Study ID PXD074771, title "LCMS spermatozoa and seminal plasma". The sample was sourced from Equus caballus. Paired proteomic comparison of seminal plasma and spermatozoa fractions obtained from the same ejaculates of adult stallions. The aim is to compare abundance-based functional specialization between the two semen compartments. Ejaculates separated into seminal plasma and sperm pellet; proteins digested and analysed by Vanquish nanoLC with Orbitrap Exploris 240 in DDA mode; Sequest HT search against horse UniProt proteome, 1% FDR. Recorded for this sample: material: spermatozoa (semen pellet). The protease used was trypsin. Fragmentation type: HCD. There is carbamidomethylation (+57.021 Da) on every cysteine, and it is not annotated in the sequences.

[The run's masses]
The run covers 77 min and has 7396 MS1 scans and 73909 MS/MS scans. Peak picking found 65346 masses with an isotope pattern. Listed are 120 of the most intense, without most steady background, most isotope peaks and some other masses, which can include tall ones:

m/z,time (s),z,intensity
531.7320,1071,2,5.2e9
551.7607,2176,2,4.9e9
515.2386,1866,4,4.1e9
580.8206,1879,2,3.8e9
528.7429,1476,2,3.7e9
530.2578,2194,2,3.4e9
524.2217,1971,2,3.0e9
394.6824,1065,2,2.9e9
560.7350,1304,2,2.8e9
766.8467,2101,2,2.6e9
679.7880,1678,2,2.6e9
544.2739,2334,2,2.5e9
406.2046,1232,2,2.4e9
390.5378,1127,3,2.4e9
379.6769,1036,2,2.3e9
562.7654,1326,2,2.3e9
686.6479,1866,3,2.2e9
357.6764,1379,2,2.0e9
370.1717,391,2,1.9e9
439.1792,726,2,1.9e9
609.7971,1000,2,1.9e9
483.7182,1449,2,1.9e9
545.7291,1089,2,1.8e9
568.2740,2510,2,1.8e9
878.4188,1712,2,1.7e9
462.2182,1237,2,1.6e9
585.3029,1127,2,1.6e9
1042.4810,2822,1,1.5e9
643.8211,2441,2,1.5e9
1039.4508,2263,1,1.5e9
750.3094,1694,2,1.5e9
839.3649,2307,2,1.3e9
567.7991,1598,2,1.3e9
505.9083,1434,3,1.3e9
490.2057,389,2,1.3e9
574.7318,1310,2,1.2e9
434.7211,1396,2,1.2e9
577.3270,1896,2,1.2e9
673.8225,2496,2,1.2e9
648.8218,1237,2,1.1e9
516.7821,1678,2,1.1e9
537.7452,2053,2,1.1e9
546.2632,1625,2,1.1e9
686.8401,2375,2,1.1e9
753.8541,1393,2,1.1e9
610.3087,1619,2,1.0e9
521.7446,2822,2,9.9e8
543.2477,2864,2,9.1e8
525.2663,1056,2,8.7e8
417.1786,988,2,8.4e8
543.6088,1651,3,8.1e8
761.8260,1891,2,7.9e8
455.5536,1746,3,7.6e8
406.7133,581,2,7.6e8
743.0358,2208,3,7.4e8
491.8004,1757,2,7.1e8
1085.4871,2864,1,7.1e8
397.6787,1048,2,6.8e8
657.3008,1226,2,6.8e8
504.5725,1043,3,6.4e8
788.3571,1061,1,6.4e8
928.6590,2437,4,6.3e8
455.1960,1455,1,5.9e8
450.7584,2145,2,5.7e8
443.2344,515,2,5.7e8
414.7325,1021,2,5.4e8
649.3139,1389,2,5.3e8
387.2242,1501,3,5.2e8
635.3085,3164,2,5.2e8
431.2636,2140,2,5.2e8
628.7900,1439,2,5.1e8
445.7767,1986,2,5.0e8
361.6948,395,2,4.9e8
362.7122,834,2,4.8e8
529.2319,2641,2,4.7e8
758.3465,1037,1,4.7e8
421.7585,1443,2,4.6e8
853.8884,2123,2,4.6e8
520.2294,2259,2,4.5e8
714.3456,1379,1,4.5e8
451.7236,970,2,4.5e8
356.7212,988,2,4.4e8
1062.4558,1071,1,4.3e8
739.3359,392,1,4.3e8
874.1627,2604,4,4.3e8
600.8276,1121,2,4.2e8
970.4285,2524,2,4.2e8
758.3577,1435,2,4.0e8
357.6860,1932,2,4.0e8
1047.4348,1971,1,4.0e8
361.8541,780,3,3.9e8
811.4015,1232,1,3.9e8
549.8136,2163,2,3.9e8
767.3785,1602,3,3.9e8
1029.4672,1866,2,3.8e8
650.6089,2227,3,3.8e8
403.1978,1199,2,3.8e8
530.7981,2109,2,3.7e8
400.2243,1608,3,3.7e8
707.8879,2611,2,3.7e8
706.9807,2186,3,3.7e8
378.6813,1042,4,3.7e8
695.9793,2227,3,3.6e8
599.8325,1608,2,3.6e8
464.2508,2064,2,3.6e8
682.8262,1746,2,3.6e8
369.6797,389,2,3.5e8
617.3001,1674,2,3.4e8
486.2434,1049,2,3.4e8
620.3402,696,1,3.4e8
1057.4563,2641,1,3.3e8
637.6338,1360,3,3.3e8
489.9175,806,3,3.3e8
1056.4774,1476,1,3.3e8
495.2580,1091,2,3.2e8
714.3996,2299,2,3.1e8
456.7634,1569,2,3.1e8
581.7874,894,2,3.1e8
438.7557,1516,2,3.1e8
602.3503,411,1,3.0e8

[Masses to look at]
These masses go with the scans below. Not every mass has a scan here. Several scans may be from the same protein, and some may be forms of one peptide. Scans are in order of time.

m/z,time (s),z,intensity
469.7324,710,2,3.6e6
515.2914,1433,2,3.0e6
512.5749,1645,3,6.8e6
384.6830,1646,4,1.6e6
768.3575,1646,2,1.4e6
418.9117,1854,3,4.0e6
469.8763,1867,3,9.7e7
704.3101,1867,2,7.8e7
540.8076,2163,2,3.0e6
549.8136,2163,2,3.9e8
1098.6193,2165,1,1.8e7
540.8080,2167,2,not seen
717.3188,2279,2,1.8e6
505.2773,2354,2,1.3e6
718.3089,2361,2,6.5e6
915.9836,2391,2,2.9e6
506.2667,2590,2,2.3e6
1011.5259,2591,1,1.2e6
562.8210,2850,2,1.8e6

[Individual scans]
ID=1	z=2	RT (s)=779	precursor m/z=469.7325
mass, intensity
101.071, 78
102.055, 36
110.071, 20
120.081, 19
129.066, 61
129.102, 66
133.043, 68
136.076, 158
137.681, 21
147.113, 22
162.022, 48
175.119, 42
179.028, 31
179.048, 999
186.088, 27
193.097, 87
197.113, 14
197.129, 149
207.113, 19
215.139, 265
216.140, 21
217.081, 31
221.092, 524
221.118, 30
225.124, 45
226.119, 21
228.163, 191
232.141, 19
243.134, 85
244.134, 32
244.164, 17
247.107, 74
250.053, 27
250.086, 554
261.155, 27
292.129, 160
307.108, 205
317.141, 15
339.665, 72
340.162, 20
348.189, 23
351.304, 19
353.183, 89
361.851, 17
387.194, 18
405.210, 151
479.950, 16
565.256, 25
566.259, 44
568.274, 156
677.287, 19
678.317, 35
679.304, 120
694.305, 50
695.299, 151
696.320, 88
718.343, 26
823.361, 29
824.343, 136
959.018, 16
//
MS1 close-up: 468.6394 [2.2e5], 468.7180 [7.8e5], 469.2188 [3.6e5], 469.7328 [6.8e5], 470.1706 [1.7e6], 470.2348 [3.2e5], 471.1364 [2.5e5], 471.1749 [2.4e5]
Proposed sequence: EIQYGSNK - probable
Source protein: Acrosin (ACR, F6ZRT9)
Assignments:
  101.071 imm Q
  102.055 a1
  129.102 y1-H2O
  136.076 imm Y
  147.113 y1
  215.139 a2
  225.124 b2-H2O
  243.134 b2
  261.155 y2
  339.665 y6-H2O++
  348.189 y3
  353.183 b3-H2O
  405.210 y4
  568.274 y5
  678.317 b6
  679.304 y6-NH3

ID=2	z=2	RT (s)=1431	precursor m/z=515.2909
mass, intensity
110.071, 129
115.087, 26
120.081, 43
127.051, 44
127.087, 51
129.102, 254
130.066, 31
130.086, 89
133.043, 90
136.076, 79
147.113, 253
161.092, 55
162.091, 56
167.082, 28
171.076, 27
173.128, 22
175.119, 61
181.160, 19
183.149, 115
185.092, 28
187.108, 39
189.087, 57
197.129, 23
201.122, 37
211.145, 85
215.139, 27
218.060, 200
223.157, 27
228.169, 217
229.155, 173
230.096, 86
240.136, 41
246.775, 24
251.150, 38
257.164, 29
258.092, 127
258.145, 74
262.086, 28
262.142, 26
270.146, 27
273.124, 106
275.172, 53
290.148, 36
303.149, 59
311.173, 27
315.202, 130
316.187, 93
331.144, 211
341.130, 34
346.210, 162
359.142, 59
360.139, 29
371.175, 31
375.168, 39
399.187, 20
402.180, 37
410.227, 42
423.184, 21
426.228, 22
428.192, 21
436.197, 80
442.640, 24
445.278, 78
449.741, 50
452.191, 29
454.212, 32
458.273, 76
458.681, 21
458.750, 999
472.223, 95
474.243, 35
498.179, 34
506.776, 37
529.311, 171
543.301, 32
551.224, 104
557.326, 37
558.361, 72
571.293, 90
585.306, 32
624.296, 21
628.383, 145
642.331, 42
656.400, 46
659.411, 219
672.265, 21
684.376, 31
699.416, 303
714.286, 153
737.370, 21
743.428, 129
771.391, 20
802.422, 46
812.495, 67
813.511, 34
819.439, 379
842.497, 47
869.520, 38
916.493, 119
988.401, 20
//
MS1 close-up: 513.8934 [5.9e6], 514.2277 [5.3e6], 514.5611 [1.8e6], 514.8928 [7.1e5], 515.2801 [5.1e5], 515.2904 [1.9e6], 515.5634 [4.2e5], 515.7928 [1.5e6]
Proposed sequence: LPCTLVAQK - confident
Source protein: Inosine triphosphate pyrophosphatase (ITPA, A0A9L0TM09)
Assignments:
  129.102 y1-H2O
  130.086 y1-NH3
  133.043 imm C(cam)
  147.113 y1
  183.149 a2
  211.145 b2
  258.145 y2-NH3
  275.172 y2
  341.130 int. PCT-H2O
  346.210 y3
  359.142 int. PCT
  371.175 b3
  375.168 int. CTL
  410.227 y7++
  445.278 y4
  449.741 y8-H2O++
  454.212 b4-H2O
  458.750 y8++
  472.223 b4
  506.776 prec-NH3++
  558.361 y5
  571.293 int. PCTLV
  585.306 b5
  642.331 int. PCTLVA
  659.411 y6
  684.376 b6
  802.422 y7-NH3
  819.439 y7
  916.493 y8
Likely interfering peptide: CGIAVAPVSR (2+), giving y1 175.119, b2 218.060, b3 331.144, b4 402.180, y4 458.273, y5 529.311, y6 628.383, y7 699.416, y8 812.495, y9 869.520

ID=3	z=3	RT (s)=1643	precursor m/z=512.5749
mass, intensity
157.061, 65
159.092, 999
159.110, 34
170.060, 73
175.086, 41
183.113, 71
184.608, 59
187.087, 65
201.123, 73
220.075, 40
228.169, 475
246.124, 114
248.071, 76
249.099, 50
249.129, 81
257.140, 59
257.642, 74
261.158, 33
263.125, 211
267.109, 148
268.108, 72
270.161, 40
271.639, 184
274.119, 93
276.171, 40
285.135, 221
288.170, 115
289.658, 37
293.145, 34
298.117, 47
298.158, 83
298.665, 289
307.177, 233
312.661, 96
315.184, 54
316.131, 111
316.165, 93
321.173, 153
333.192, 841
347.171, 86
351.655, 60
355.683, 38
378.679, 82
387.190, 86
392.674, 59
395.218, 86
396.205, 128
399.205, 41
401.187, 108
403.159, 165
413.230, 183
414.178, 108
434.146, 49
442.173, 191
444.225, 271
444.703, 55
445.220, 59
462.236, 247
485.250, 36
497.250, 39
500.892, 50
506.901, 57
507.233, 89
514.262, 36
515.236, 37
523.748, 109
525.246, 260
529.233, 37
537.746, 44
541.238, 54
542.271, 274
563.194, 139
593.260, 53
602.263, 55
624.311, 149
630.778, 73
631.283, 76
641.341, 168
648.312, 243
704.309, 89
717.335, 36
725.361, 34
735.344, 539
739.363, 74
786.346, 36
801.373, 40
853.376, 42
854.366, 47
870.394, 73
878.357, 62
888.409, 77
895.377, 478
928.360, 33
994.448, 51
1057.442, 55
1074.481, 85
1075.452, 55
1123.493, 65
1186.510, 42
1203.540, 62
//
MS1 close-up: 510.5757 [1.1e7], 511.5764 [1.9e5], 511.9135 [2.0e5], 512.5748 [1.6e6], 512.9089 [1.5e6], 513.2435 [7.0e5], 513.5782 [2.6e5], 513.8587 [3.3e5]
Proposed sequence: KFHEVCSWEWK - confident
Source protein: Jacalin-type lectin domain-containing protein (A0A3Q2GSZ5)
Assignments:
  159.092 imm W
  220.075 int. CS-CO
  246.124 int. SW-CO
  248.071 int. CS
  249.099 int. HE-H2O
  257.140 int. FH-CO
  263.125 b4-NH3++
  267.109 int. HE
  271.639 b4++
  274.119 int. SW
  276.171 b2
  285.135 int. FH
  298.117 int. WE-H2O
  312.661 b5-NH3++
  315.184 y2-H2O
  316.131 int. WE
  316.165 y2-NH3
  321.173 b5++
  333.192 y2
  392.674 b6-NH3++
  395.218 b3-H2O
  396.205 b3-NH3
  401.187 b6++
  403.159 int. SWE
  413.230 b3
  414.178 int. FHE
  434.146 int. CSW
  444.225 y3-H2O
  444.703 b7++
  462.236 y3
  506.901 prec-NH3+++
  507.233 prec-NH3+++ iso1
  525.246 b4-NH3
  529.233 b8-NH3++
  537.746 b8++
  542.271 b4
  563.194 int. CSWE
  593.260 b9-H2O++
  602.263 b9++
  624.311 b5-NH3
  630.778 y9++
  631.283 y4-NH3
  641.341 b5
  648.312 y4
  704.309 y10++
  717.335 y5-H2O
  735.344 y5
  801.373 b6
  870.394 b7-H2O
  878.357 y6-NH3
  888.409 b7
  895.377 y6
  994.448 y7
  1057.442 b8-NH3
  1074.481 b8
  1123.493 y8
  1186.510 b9-NH3
  1203.540 b9

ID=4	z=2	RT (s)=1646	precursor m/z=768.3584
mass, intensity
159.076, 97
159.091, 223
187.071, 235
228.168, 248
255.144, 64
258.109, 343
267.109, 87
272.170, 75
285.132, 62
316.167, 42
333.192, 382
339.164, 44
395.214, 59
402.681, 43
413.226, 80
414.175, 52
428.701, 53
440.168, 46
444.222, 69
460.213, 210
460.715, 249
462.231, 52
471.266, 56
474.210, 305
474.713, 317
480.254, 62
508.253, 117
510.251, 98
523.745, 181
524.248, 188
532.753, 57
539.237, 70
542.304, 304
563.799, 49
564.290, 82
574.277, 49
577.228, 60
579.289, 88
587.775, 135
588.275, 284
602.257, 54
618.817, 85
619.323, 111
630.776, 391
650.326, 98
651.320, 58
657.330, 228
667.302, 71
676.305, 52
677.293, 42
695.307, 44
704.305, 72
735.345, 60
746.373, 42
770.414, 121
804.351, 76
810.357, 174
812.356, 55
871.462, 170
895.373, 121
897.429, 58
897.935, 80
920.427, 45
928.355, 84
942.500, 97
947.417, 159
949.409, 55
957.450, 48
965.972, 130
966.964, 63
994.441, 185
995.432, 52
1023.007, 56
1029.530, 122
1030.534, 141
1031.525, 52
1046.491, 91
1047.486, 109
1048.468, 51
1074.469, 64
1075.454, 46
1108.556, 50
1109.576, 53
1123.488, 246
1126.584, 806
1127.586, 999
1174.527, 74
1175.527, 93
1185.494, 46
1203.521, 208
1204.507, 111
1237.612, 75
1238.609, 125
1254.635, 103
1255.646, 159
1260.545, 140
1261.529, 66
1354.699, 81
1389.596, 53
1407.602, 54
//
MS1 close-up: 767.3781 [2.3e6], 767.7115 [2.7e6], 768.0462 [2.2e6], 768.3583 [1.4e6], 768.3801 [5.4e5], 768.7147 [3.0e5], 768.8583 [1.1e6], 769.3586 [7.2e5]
Same neutral mass as scan 3, at another charge and at about the same time. Shared peaks include that scan's y2, y3, y5, y6, y7, y8, y9++ and y10++.
Proposed sequence: KFHEVCSWEWK - confident
Source protein: Jacalin-type lectin domain-containing protein (A0A3Q2GSZ5)
Assignments:
  159.091 imm W
  316.167 y2-NH3
  333.192 y2
  395.214 b3-H2O
  413.226 b3
  414.175 int. FHE
  444.222 y3-H2O
  462.231 y3
  602.257 b9++
  630.776 y9++
  695.307 b10++
  704.305 y10++
  735.345 y5
  895.373 y6
  994.441 y7
  1074.469 b8
  1123.488 y8
  1175.527 a9
  1185.494 b9-H2O
  1203.521 b9
  1260.545 y9
  1389.596 b10
  1407.602 y10
Likely interfering peptide: DAALHAACHVQPSATLDAAQPR (3+), giving b2 187.071, b3 258.109, y2 272.170, y4 471.266, b5 508.253, y5 542.304, b6 579.289, b7 650.326, y6 657.330, y7 770.414, b8 810.357, y8 871.462, y9 942.500, b9 947.417, y10 1029.530, y11 1126.584, y12 1254.635

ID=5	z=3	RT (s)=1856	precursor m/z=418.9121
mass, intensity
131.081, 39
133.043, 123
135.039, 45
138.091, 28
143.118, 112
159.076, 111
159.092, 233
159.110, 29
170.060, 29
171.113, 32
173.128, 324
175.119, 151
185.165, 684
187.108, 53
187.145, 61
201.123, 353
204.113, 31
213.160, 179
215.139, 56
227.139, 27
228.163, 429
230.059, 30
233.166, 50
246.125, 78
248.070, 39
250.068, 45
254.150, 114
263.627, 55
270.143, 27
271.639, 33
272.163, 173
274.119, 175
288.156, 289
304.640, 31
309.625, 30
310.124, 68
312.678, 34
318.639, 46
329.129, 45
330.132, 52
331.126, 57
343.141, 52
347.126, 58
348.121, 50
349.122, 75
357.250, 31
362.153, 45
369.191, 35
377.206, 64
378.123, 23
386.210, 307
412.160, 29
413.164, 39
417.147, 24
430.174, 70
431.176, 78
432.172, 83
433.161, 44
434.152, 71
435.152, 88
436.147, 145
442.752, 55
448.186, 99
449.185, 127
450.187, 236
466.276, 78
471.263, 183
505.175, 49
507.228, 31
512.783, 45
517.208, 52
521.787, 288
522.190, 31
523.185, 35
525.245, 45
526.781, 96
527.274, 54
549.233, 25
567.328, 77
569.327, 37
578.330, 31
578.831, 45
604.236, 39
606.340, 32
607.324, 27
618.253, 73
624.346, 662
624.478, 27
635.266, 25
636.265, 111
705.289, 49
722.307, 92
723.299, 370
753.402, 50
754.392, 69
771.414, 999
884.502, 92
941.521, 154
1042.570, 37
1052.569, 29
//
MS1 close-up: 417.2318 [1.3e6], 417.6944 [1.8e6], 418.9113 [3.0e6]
Proposed sequence: VLTGIFGTYKR - confident
Source protein: Jacalin-type lectin domain-containing protein (A0A3Q2GSZ5)
Assignments:
  131.081 int. TG-CO
  143.118 int. GI-CO
  159.076 int. TG
  171.113 int. GI
  175.119 y1
  185.165 a2
  187.145 int. LT-CO
  213.160 b2
  215.139 int. LT
  254.150 int. LTG-H2O
  272.163 int. LTG
  312.678 y5++
  377.206 y6-H2O++
  386.210 y6++
  442.752 y7++
  466.276 y3
  471.263 y8++
  512.783 y9-H2O++
  521.787 y9++
  567.328 y4
  569.327 y10-H2O++
  578.330 y10++
  578.831 y10++ iso1
  606.340 y5-H2O
  607.324 y5-NH3
  624.346 y5
  753.402 y6-H2O
  754.392 y6-NH3
  771.414 y6
  884.502 y7
  941.521 y8
  1042.570 y9

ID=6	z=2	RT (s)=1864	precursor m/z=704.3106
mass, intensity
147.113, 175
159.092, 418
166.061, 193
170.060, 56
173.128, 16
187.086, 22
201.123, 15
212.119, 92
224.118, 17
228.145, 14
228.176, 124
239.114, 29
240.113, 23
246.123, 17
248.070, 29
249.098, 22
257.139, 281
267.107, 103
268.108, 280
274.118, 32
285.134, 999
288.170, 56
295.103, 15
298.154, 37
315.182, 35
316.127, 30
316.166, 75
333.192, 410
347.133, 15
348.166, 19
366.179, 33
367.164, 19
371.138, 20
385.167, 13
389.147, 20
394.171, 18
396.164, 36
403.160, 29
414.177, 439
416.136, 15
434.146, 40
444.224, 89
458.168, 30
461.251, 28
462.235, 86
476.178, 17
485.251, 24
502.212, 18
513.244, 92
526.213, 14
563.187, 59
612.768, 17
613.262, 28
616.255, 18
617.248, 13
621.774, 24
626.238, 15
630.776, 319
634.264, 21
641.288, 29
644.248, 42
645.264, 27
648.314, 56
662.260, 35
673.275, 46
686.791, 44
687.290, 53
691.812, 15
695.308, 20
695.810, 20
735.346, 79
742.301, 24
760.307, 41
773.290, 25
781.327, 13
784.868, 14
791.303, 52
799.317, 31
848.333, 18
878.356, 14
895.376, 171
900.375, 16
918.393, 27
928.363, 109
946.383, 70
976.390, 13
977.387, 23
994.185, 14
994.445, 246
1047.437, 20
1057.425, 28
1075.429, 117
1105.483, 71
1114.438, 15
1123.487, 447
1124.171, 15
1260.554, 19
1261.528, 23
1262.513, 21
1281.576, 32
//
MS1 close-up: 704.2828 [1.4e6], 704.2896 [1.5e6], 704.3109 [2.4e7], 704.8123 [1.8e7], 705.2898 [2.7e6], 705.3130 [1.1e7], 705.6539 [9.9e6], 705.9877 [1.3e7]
Against scan 4, the neutral mass is about 128.10 Da lighter. Shared peaks include scan 4's y2, y3, y5, y6, y7, y8, y9 and y9++. Shifted by that mass: scan 4's b3 to 285.134 (b2 here), b8 to 946.383 (b7 here), b9 to 1075.429 (b8 here).
Proposed sequence: FHEVCSWEWK - confident
Source protein: Jacalin-type lectin domain-containing protein (A0A3Q2GSZ5)
Assignments:
  147.113 y1
  159.092 imm W
  239.114 int. HE-CO
  246.123 int. SW-CO
  248.070 int. CS
  249.098 int. HE-H2O
  257.139 a2
  267.107 int. HE
  274.118 int. SW
  285.134 b2
  315.182 y2-H2O
  316.127 int. WE
  316.166 y2-NH3
  333.192 y2
  348.166 int. HEV-H2O
  366.179 int. HEV
  371.138 int. EVC-H2O
  389.147 int. EVC
  396.164 b3-H2O
  403.160 int. SWE
  414.177 b3
  416.136 int. CSW-H2O
  434.146 int. CSW
  444.224 y3-H2O
  462.235 y3
  476.178 int. EVCS
  485.251 a4
  502.212 int. WEW
  513.244 b4
  621.774 y9-H2O++
  630.776 y9++
  648.314 y4
  673.275 b5
  695.308 prec-H2O++
  695.810 prec-H2O++ iso1
  735.346 y5
  742.301 b6-H2O
  760.307 b6
  878.356 y6-NH3
  895.376 y6
  918.393 a7
  946.383 b7
  994.445 y7
  1047.437 a8
  1057.425 b8-H2O
  1075.429 b8
  1105.483 y8-H2O
  1123.487 y8
  1260.554 y9

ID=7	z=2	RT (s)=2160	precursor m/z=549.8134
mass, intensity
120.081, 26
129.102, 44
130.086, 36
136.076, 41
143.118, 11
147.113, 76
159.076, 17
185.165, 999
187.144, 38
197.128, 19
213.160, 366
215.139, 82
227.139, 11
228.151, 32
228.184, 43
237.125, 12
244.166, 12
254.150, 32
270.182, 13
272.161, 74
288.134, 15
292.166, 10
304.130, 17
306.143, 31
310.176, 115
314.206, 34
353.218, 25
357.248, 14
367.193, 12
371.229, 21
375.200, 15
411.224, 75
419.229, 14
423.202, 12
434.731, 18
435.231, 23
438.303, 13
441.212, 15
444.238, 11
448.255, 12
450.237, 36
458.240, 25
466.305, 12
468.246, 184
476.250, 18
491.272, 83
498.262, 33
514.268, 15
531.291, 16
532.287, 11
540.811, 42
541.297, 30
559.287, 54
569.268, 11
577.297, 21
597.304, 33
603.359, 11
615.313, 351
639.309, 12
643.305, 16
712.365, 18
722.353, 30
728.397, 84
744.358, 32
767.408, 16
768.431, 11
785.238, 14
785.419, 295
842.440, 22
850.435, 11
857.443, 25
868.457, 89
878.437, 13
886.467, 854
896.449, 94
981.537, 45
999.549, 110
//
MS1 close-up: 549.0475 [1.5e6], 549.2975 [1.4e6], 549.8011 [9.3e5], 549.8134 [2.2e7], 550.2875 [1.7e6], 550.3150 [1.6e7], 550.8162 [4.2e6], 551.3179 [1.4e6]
Relative to scan 5, the neutral mass is about 156.10 Da lighter. Shared peaks include that scan's b2. Moved by the same mass: that scan's y3 to 310.176 (y2 here), y4 to 411.224 (y3 here), y5 to 468.246 (y4 here), y6 to 615.313 (y5 here), y7 to 728.397 (y6 here).
Proposed sequence: VLTGIFGTYK - confident
Source protein: Jacalin-type lectin domain-containing protein (A0A3Q2GSZ5)
Assignments:
  120.081 imm F
  129.102 y1-H2O
  130.086 y1-NH3
  136.076 imm Y
  147.113 y1
  159.076 int. TG
  185.165 a2
  187.144 int. LT-CO
  197.128 int. LT-H2O
  213.160 b2
  215.139 int. LT
  254.150 int. LTG-H2O
  272.161 int. LTG
  288.134 int. FGT-H2O
  292.166 y2-H2O
  306.143 int. FGT
  310.176 y2
  314.206 b3
  353.218 b4-H2O
  371.229 b4
  375.200 int. GIFG
  411.224 y3
  419.229 int. TGIF
  434.731 y8-H2O++
  450.237 y4-H2O
  466.305 b5-H2O
  468.246 y4
  491.272 y9-H2O++
  540.811 prec-H2O++
  541.297 prec-NH3++
  597.304 y5-H2O
  615.313 y5
  728.397 y6
  767.408 y7-H2O
  785.419 y7
  868.457 y8-H2O
  886.467 y8
  981.537 y9-H2O
  999.549 y9

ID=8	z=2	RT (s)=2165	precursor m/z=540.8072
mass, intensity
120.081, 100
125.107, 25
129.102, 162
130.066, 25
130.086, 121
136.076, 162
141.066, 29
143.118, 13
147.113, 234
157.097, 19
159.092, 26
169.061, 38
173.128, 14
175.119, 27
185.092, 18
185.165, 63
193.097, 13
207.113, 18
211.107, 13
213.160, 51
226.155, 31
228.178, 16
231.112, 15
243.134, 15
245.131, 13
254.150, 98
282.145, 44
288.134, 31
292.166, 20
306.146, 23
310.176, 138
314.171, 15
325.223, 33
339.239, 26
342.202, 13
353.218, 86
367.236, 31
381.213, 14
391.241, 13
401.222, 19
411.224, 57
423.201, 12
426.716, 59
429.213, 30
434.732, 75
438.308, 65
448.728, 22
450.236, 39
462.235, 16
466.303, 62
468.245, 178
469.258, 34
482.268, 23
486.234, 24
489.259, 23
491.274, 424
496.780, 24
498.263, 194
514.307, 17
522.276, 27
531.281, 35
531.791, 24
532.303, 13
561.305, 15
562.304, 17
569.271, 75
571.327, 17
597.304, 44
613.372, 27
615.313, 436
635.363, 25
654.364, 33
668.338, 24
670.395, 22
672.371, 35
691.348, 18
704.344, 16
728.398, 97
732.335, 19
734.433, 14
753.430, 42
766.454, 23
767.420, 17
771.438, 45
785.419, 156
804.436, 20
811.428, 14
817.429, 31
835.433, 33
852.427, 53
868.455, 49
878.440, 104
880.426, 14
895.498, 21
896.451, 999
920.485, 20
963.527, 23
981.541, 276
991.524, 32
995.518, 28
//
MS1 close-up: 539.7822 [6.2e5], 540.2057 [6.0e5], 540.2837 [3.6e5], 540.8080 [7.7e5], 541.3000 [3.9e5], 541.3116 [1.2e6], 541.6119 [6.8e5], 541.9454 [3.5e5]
Compared with scan 7, this peptide measures about 18.01 Da lighter. The peaks in common include that scan's b2, y1, y2, y3, y4, y5, y6 and y7. Moved by the same mass: scan 7's b4 to 353.218, y8 to 868.455, y9 to 981.541.
Proposed sequence: VLT(-h2o)GIFGTYK - probable
Source protein: Jacalin-type lectin domain-containing protein (A0A3Q2GSZ5)
Assignments:
  120.081 imm F
  129.102 y1-H2O
  130.086 y1-NH3
  136.076 imm Y
  141.066 int. T(-h2o)G
  147.113 y1
  185.165 a2
  213.160 b2
  254.150 int. LT(-h2o)G
  288.134 int. FGT-H2O
  292.166 y2-H2O
  306.146 int. FGT
  310.176 y2
  325.223 a4
  353.218 b4
  367.236 int. LT(-h2o)GI
  401.222 int. T(-h2o)GIF
  411.224 y3
  434.732 y8++
  438.308 a5
  450.236 y4-H2O
  466.303 b5
  468.245 y4
  482.268 y9-H2O++
  491.274 y9++
  597.304 y5-H2O
  613.372 b6
  615.313 y5
  670.395 b7
  728.398 y6
  753.430 b8-H2O
  771.438 b8
  785.419 y7
  868.455 y8
  963.527 y9-H2O
  981.541 y9

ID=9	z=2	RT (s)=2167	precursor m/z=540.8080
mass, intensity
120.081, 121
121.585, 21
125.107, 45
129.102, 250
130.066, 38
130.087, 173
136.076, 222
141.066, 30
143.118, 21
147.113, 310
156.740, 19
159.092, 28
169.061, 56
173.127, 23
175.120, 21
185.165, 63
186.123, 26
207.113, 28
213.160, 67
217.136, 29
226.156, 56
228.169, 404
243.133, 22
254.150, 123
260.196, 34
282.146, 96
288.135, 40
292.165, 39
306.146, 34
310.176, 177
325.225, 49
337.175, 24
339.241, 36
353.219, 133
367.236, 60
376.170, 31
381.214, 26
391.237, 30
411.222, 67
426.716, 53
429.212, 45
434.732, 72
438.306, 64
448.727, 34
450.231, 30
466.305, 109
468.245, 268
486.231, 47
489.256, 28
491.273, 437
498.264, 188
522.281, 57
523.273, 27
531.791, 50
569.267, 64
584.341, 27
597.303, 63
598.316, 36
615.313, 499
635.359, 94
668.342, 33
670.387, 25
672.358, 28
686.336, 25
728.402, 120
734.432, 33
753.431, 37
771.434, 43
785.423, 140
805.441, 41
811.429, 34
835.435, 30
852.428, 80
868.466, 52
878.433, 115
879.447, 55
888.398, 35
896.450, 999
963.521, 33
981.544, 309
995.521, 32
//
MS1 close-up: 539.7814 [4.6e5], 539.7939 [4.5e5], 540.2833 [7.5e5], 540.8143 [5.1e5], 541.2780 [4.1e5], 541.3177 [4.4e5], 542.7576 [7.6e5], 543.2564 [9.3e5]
Same precursor as scan 8 and at about the same time. Recurring here: scan 8's y4, y5, y6, y7, y8, y8++, y9 and y9++.
Proposed sequence: VLT(-h2o)GIFGTYK - probable
Source protein: Jacalin-type lectin domain-containing protein (A0A3Q2GSZ5)
Assignments:
  120.081 imm F
  129.102 y1-H2O
  130.087 y1-NH3
  136.076 imm Y
  141.066 int. T(-h2o)G
  147.113 y1
  185.165 a2
  213.160 b2
  254.150 int. LT(-h2o)G
  288.135 int. FGT-H2O
  292.165 y2-H2O
  306.146 int. FGT
  310.176 y2
  325.225 a4
  353.219 b4
  367.236 int. LT(-h2o)GI
  411.222 y3
  434.732 y8++
  438.306 a5
  450.231 y4-H2O
  466.305 b5
  468.245 y4
  491.273 y9++
  597.303 y5-H2O
  615.313 y5
  670.387 b7
  728.402 y6
  753.431 b8-H2O
  771.434 b8
  785.423 y7
  868.466 y8
  963.521 y9-H2O
  981.544 y9

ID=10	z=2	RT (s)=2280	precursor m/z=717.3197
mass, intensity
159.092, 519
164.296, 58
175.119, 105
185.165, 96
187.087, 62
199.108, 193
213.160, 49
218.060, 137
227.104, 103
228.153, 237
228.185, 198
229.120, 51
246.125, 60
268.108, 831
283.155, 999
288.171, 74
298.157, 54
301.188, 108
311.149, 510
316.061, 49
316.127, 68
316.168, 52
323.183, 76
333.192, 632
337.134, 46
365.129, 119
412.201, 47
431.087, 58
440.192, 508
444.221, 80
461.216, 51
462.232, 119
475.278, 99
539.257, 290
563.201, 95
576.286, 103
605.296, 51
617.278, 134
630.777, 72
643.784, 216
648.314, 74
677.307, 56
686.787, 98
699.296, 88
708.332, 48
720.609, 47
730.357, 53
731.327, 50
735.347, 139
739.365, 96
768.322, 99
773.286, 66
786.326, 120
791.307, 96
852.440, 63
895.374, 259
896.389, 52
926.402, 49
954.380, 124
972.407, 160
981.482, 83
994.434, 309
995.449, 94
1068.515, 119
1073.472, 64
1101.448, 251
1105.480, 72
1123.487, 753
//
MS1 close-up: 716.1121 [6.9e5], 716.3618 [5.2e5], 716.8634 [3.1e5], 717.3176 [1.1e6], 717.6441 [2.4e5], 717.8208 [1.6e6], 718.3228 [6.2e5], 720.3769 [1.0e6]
Compared with scan 6, the neutral mass is about 26.02 Da heavier. Recurring here: that scan's y2, y3, y4, y5, y6, y7, y8 and y9++. Moved by the same mass: scan 6's b2 to 311.149, b3 to 440.192, b4 to 539.257, b5 to 699.296, b6 to 786.326.
Proposed sequence: (+26)-FHEVCSWEWK - likely
Source protein: Jacalin-type lectin domain-containing protein (A0A3Q2GSZ5), if the peptide is right
Assignments:
  159.092 imm W
  229.120 int. EV
  283.155 a2
  311.149 b2
  316.127 int. WE
  316.168 y2-NH3
  333.192 y2
  412.201 a3
  440.192 b3
  444.221 y3-H2O
  462.232 y3
  539.257 b4
  630.777 y9++
  648.314 y4
  699.296 b5
  735.347 y5
  768.322 b6-H2O
  786.326 b6
  895.374 y6
  954.380 b7-H2O
  972.407 b7
  994.434 y7
  1101.448 b8
  1105.480 y8-H2O
  1123.487 y8

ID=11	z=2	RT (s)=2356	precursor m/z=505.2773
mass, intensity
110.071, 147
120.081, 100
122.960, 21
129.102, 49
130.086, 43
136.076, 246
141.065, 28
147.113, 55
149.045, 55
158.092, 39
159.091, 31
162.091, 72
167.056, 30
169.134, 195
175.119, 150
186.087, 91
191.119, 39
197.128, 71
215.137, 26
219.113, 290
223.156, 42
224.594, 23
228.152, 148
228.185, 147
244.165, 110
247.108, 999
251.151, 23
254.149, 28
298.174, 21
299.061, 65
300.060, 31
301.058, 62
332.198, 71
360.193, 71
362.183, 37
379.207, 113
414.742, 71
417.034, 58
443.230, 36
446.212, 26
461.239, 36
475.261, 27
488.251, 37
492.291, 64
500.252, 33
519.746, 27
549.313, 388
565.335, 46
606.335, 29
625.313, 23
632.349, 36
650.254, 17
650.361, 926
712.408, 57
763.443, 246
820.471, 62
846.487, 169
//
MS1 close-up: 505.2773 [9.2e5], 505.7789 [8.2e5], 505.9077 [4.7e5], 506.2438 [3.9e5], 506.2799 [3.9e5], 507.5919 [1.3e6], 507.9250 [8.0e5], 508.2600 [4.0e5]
Proposed sequence: (+26)-YGITGIGFR - probable
Source protein: Jacalin-type lectin domain-containing protein (A0A3Q2GSZ5)
Assignments:
  120.081 imm F
  136.076 imm Y
  158.092 y1-NH3
  162.091 a1
  175.119 y1
  197.128 int. IT-H2O
  215.137 int. IT
  219.113 a2
  247.108 b2
  332.198 a3
  360.193 b3
  362.183 y3-NH3
  379.207 y3
  443.230 b4-H2O
  461.239 b4
  475.261 y4-NH3
  492.291 y4
  500.252 b5-H2O
  549.313 y5
  632.349 y6-H2O
  650.361 y6
  763.443 y7
  820.471 y8

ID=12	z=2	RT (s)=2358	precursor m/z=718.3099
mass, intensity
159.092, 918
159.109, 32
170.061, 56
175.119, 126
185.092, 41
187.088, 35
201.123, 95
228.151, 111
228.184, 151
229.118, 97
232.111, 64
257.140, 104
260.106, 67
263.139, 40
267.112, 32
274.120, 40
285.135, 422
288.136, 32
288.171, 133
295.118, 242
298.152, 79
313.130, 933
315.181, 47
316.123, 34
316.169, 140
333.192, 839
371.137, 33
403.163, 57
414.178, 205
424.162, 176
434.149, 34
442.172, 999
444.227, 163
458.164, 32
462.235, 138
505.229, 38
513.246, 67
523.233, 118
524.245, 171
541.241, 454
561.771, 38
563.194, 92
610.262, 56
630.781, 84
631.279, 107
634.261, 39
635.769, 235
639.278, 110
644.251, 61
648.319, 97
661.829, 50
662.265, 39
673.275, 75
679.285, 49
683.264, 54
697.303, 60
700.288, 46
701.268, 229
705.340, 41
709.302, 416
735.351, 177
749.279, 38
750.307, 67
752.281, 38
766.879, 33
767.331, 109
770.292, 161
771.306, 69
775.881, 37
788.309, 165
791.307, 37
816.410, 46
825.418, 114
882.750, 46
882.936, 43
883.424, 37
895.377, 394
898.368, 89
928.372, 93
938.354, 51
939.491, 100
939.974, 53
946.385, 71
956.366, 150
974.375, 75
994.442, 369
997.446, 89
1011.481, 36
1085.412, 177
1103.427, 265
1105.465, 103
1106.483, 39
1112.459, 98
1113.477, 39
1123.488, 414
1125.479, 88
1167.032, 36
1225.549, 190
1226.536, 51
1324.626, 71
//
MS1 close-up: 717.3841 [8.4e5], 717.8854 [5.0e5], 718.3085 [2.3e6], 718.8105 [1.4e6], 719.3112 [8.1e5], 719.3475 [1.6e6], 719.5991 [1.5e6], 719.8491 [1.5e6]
Relative to scan 6, this peptide measures about 28.00 Da heavier. The peaks in common include that scan's y2, y3, y4, y5, y6, y7, y8 and y9++. Moved by the same mass: scan 6's b2 to 313.130, b3 to 442.172, b4 to 541.241, b5 to 701.268, b6 to 788.309.
Proposed sequence: (fo)-FHEVCSWEWK - probable
Source protein: Jacalin-type lectin domain-containing protein (A0A3Q2GSZ5)
Assignments:
  159.092 imm W
  201.123 int. EV-CO
  229.118 int. EV
  232.111 int. VC-CO
  260.106 int. VC
  274.120 int. SW
  285.135 a2
  295.118 b2-H2O
  313.130 b2
  315.181 y2-H2O
  316.169 y2-NH3
  333.192 y2
  403.163 int. SWE
  414.178 a3
  424.162 b3-H2O
  434.149 int. CSW
  442.172 b3
  444.227 y3-H2O
  462.235 y3
  513.246 a4
  523.233 b4-H2O
  541.241 b4
  563.194 int. CSWE
  630.781 y9++
  631.279 y9++ iso1
  648.319 y4
  673.275 a5
  683.264 b5-H2O
  701.268 b5
  709.302 prec-H2O++
  735.351 y5
  770.292 b6-H2O
  788.309 b6
  895.377 y6
  946.385 a7
  956.366 b7-H2O
  974.375 b7
  994.442 y7
  1085.412 b8-H2O
  1103.427 b8
  1105.465 y8-H2O
  1123.488 y8

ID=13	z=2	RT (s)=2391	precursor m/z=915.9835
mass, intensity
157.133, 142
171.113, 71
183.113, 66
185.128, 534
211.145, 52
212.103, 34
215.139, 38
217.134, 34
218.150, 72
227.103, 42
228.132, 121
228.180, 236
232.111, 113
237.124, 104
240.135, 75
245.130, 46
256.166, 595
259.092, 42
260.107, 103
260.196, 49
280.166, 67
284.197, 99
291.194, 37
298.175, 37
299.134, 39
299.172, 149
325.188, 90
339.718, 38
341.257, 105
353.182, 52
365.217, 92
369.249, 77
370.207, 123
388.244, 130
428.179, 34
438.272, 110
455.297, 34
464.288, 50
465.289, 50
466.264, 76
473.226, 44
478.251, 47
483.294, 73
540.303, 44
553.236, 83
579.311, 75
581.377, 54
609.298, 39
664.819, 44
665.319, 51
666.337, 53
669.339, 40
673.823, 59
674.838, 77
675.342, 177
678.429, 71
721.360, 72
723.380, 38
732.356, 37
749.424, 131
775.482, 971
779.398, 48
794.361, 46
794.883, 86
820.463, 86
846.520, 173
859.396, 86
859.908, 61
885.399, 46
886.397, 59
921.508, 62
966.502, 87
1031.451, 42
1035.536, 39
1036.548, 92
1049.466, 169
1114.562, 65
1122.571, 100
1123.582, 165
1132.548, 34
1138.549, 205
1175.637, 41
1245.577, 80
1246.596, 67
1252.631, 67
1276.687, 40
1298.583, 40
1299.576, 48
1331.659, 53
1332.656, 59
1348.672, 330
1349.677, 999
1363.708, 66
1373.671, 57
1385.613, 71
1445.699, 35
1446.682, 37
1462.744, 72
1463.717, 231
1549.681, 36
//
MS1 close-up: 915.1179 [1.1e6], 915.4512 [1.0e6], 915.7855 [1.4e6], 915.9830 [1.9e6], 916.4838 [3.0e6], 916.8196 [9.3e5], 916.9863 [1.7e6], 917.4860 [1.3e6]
Proposed sequence: LAALNPESNTAGLDVFAK - confident
Source protein: Chloride intracellular channel protein 1 (CLIC1, F6ZHQ5)
Assignments:
  157.133 a2
  185.128 b2
  218.150 y2
  256.166 b3
  299.172 int. ALN
  325.188 int. LNP
  341.257 a4
  365.217 y3
  369.249 b4
  370.207 int. AALN
  428.179 int. NPES
  455.297 a5
  464.288 y4
  465.289 b5-H2O
  466.264 b5-NH3
  483.294 b5
  579.311 y5
  666.337 y13-NH3++
  674.838 y13++
  749.424 y7
  779.398 b8-NH3
  820.463 y8
  921.508 y9
  1035.536 y10
  1122.571 y11
  1252.631 b13
  1331.659 y13-NH3
  1332.656 y13-NH3 iso1
  1348.672 y13
  1349.677 b14-H2O
  1445.699 y14-NH3
  1462.744 y14
Likely interfering peptide: THAAGDPSGPSAPVTIEELAAPPPPVLR (3+), giving b6 553.236, y5 581.377, y6 678.429, y7 775.482, y8 846.520, b12 1049.466, b14 1245.577

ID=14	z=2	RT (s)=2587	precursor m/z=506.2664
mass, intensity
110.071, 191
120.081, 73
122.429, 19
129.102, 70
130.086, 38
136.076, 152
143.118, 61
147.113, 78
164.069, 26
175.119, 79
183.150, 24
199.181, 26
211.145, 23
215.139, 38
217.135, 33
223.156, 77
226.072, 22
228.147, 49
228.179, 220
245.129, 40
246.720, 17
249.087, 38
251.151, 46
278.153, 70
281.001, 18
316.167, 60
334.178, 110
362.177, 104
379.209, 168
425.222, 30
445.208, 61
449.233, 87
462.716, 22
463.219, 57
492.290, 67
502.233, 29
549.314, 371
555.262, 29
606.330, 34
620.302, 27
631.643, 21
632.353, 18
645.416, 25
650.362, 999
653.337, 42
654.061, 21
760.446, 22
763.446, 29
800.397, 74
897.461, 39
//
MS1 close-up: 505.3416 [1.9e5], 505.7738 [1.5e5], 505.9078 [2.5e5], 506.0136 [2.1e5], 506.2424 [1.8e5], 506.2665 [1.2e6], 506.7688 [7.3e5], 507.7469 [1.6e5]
Relative to scan 11, the neutral mass is about 1.98 Da heavier. Recurring here: that scan's y1, y3, y4, y5, y6 and y7. Shifted by that mass: that scan's b2 to 249.087, b4 to 463.219.
Proposed sequence: (fo)-YGITGIGFR - probable
Source protein: Jacalin-type lectin domain-containing protein (A0A3Q2GSZ5)
Assignments:
  120.081 imm F
  136.076 imm Y
  164.069 a1
  175.119 y1
  215.139 int. IT
  249.087 b2
  334.178 a3
  379.209 y3
  445.208 b4-H2O
  463.219 b4
  492.290 y4
  502.233 b5-H2O
  549.314 y5
  632.353 y6-H2O
  650.362 y6
  763.446 y7

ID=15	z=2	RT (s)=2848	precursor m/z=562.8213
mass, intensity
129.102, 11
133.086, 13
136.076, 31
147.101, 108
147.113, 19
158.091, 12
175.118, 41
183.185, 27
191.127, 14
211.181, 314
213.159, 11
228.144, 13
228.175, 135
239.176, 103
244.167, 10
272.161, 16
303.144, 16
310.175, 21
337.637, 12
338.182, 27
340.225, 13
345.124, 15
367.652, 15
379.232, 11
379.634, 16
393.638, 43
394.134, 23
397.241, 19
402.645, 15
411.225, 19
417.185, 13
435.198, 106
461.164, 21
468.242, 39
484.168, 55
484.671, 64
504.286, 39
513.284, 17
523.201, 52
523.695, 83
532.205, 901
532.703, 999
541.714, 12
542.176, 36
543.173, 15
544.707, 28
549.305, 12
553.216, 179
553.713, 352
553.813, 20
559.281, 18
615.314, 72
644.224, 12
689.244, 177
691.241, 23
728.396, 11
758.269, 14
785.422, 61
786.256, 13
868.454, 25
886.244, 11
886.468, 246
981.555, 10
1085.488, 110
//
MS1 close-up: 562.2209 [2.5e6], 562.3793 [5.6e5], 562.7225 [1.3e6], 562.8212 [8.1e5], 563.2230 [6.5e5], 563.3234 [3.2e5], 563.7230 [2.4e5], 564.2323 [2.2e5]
Against scan 7, this peptide measures about 26.02 Da heavier. The peaks in common include that scan's y1, y2, y3, y4, y5, y6, y7 and y8. Moved by the same mass: that scan's b2 to 239.176, b3 to 340.225, b4 to 397.241.
Proposed sequence: (+26)-VLTGIFGTYK - probable
Source protein: Jacalin-type lectin domain-containing protein (A0A3Q2GSZ5)
Assignments:
  129.102 y1-H2O
  136.076 imm Y
  147.113 y1
  211.181 a2
  239.176 b2
  272.161 int. LTG
  310.175 y2
  340.225 b3
  379.232 b4-H2O
  397.241 b4
  411.225 y3
  468.242 y4
  553.813 prec-H2O++
  615.314 y5
  728.396 y6
  785.422 y7
  868.454 y8-H2O
  886.468 y8
  981.555 y9-H2O

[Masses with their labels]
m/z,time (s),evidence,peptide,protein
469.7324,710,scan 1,EIQYGSNK,ACR
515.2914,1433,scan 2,LPCTLVAQK,ITPA
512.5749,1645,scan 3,KFHEVCSWEWK,Jacalin-type lectin domain-containing protein (A0A3Q2GSZ5)
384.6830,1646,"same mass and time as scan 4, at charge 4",KFHEVCSWEWK,Jacalin-type lectin domain-containing protein (A0A3Q2GSZ5)
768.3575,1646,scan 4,KFHEVCSWEWK,Jacalin-type lectin domain-containing protein (A0A3Q2GSZ5)
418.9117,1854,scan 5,VLTGIFGTYKR,Jacalin-type lectin domain-containing protein (A0A3Q2GSZ5)
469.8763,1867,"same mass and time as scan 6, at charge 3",FHEVCSWEWK,Jacalin-type lectin domain-containing protein (A0A3Q2GSZ5)
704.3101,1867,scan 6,FHEVCSWEWK,Jacalin-type lectin domain-containing protein (A0A3Q2GSZ5)
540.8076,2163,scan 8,VLT(-h2o)GIFGTYK,Jacalin-type lectin domain-containing protein (A0A3Q2GSZ5)
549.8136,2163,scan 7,VLTGIFGTYK,Jacalin-type lectin domain-containing protein (A0A3Q2GSZ5)
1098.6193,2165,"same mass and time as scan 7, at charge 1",VLTGIFGTYK,Jacalin-type lectin domain-containing protein (A0A3Q2GSZ5)
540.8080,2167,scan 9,VLT(-h2o)GIFGTYK,Jacalin-type lectin domain-containing protein (A0A3Q2GSZ5)
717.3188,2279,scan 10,(+26)-FHEVCSWEWK (uncertain),"Jacalin-type lectin domain-containing protein (A0A3Q2GSZ5), if the peptide is right"
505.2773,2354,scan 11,(+26)-YGITGIGFR,Jacalin-type lectin domain-containing protein (A0A3Q2GSZ5)
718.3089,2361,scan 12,(fo)-FHEVCSWEWK,Jacalin-type lectin domain-containing protein (A0A3Q2GSZ5)
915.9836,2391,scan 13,LAALNPESNTAGLDVFAK,CLIC1
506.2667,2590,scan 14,(fo)-YGITGIGFR,Jacalin-type lectin domain-containing protein (A0A3Q2GSZ5)
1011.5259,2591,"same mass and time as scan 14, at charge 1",(fo)-YGITGIGFR,Jacalin-type lectin domain-containing protein (A0A3Q2GSZ5)
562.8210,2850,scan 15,(+26)-VLTGIFGTYK,Jacalin-type lectin domain-containing protein (A0A3Q2GSZ5)

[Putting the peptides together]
- Scans 3, 4, 5, 6, 7, 8, 9, 11, 12, 14 and 15: 5 peptides of Jacalin-type lectin domain-containing protein (A0A3Q2GSZ5). These scans cover residues 256-286 of its 302 residues. Scan 10 may belong here too.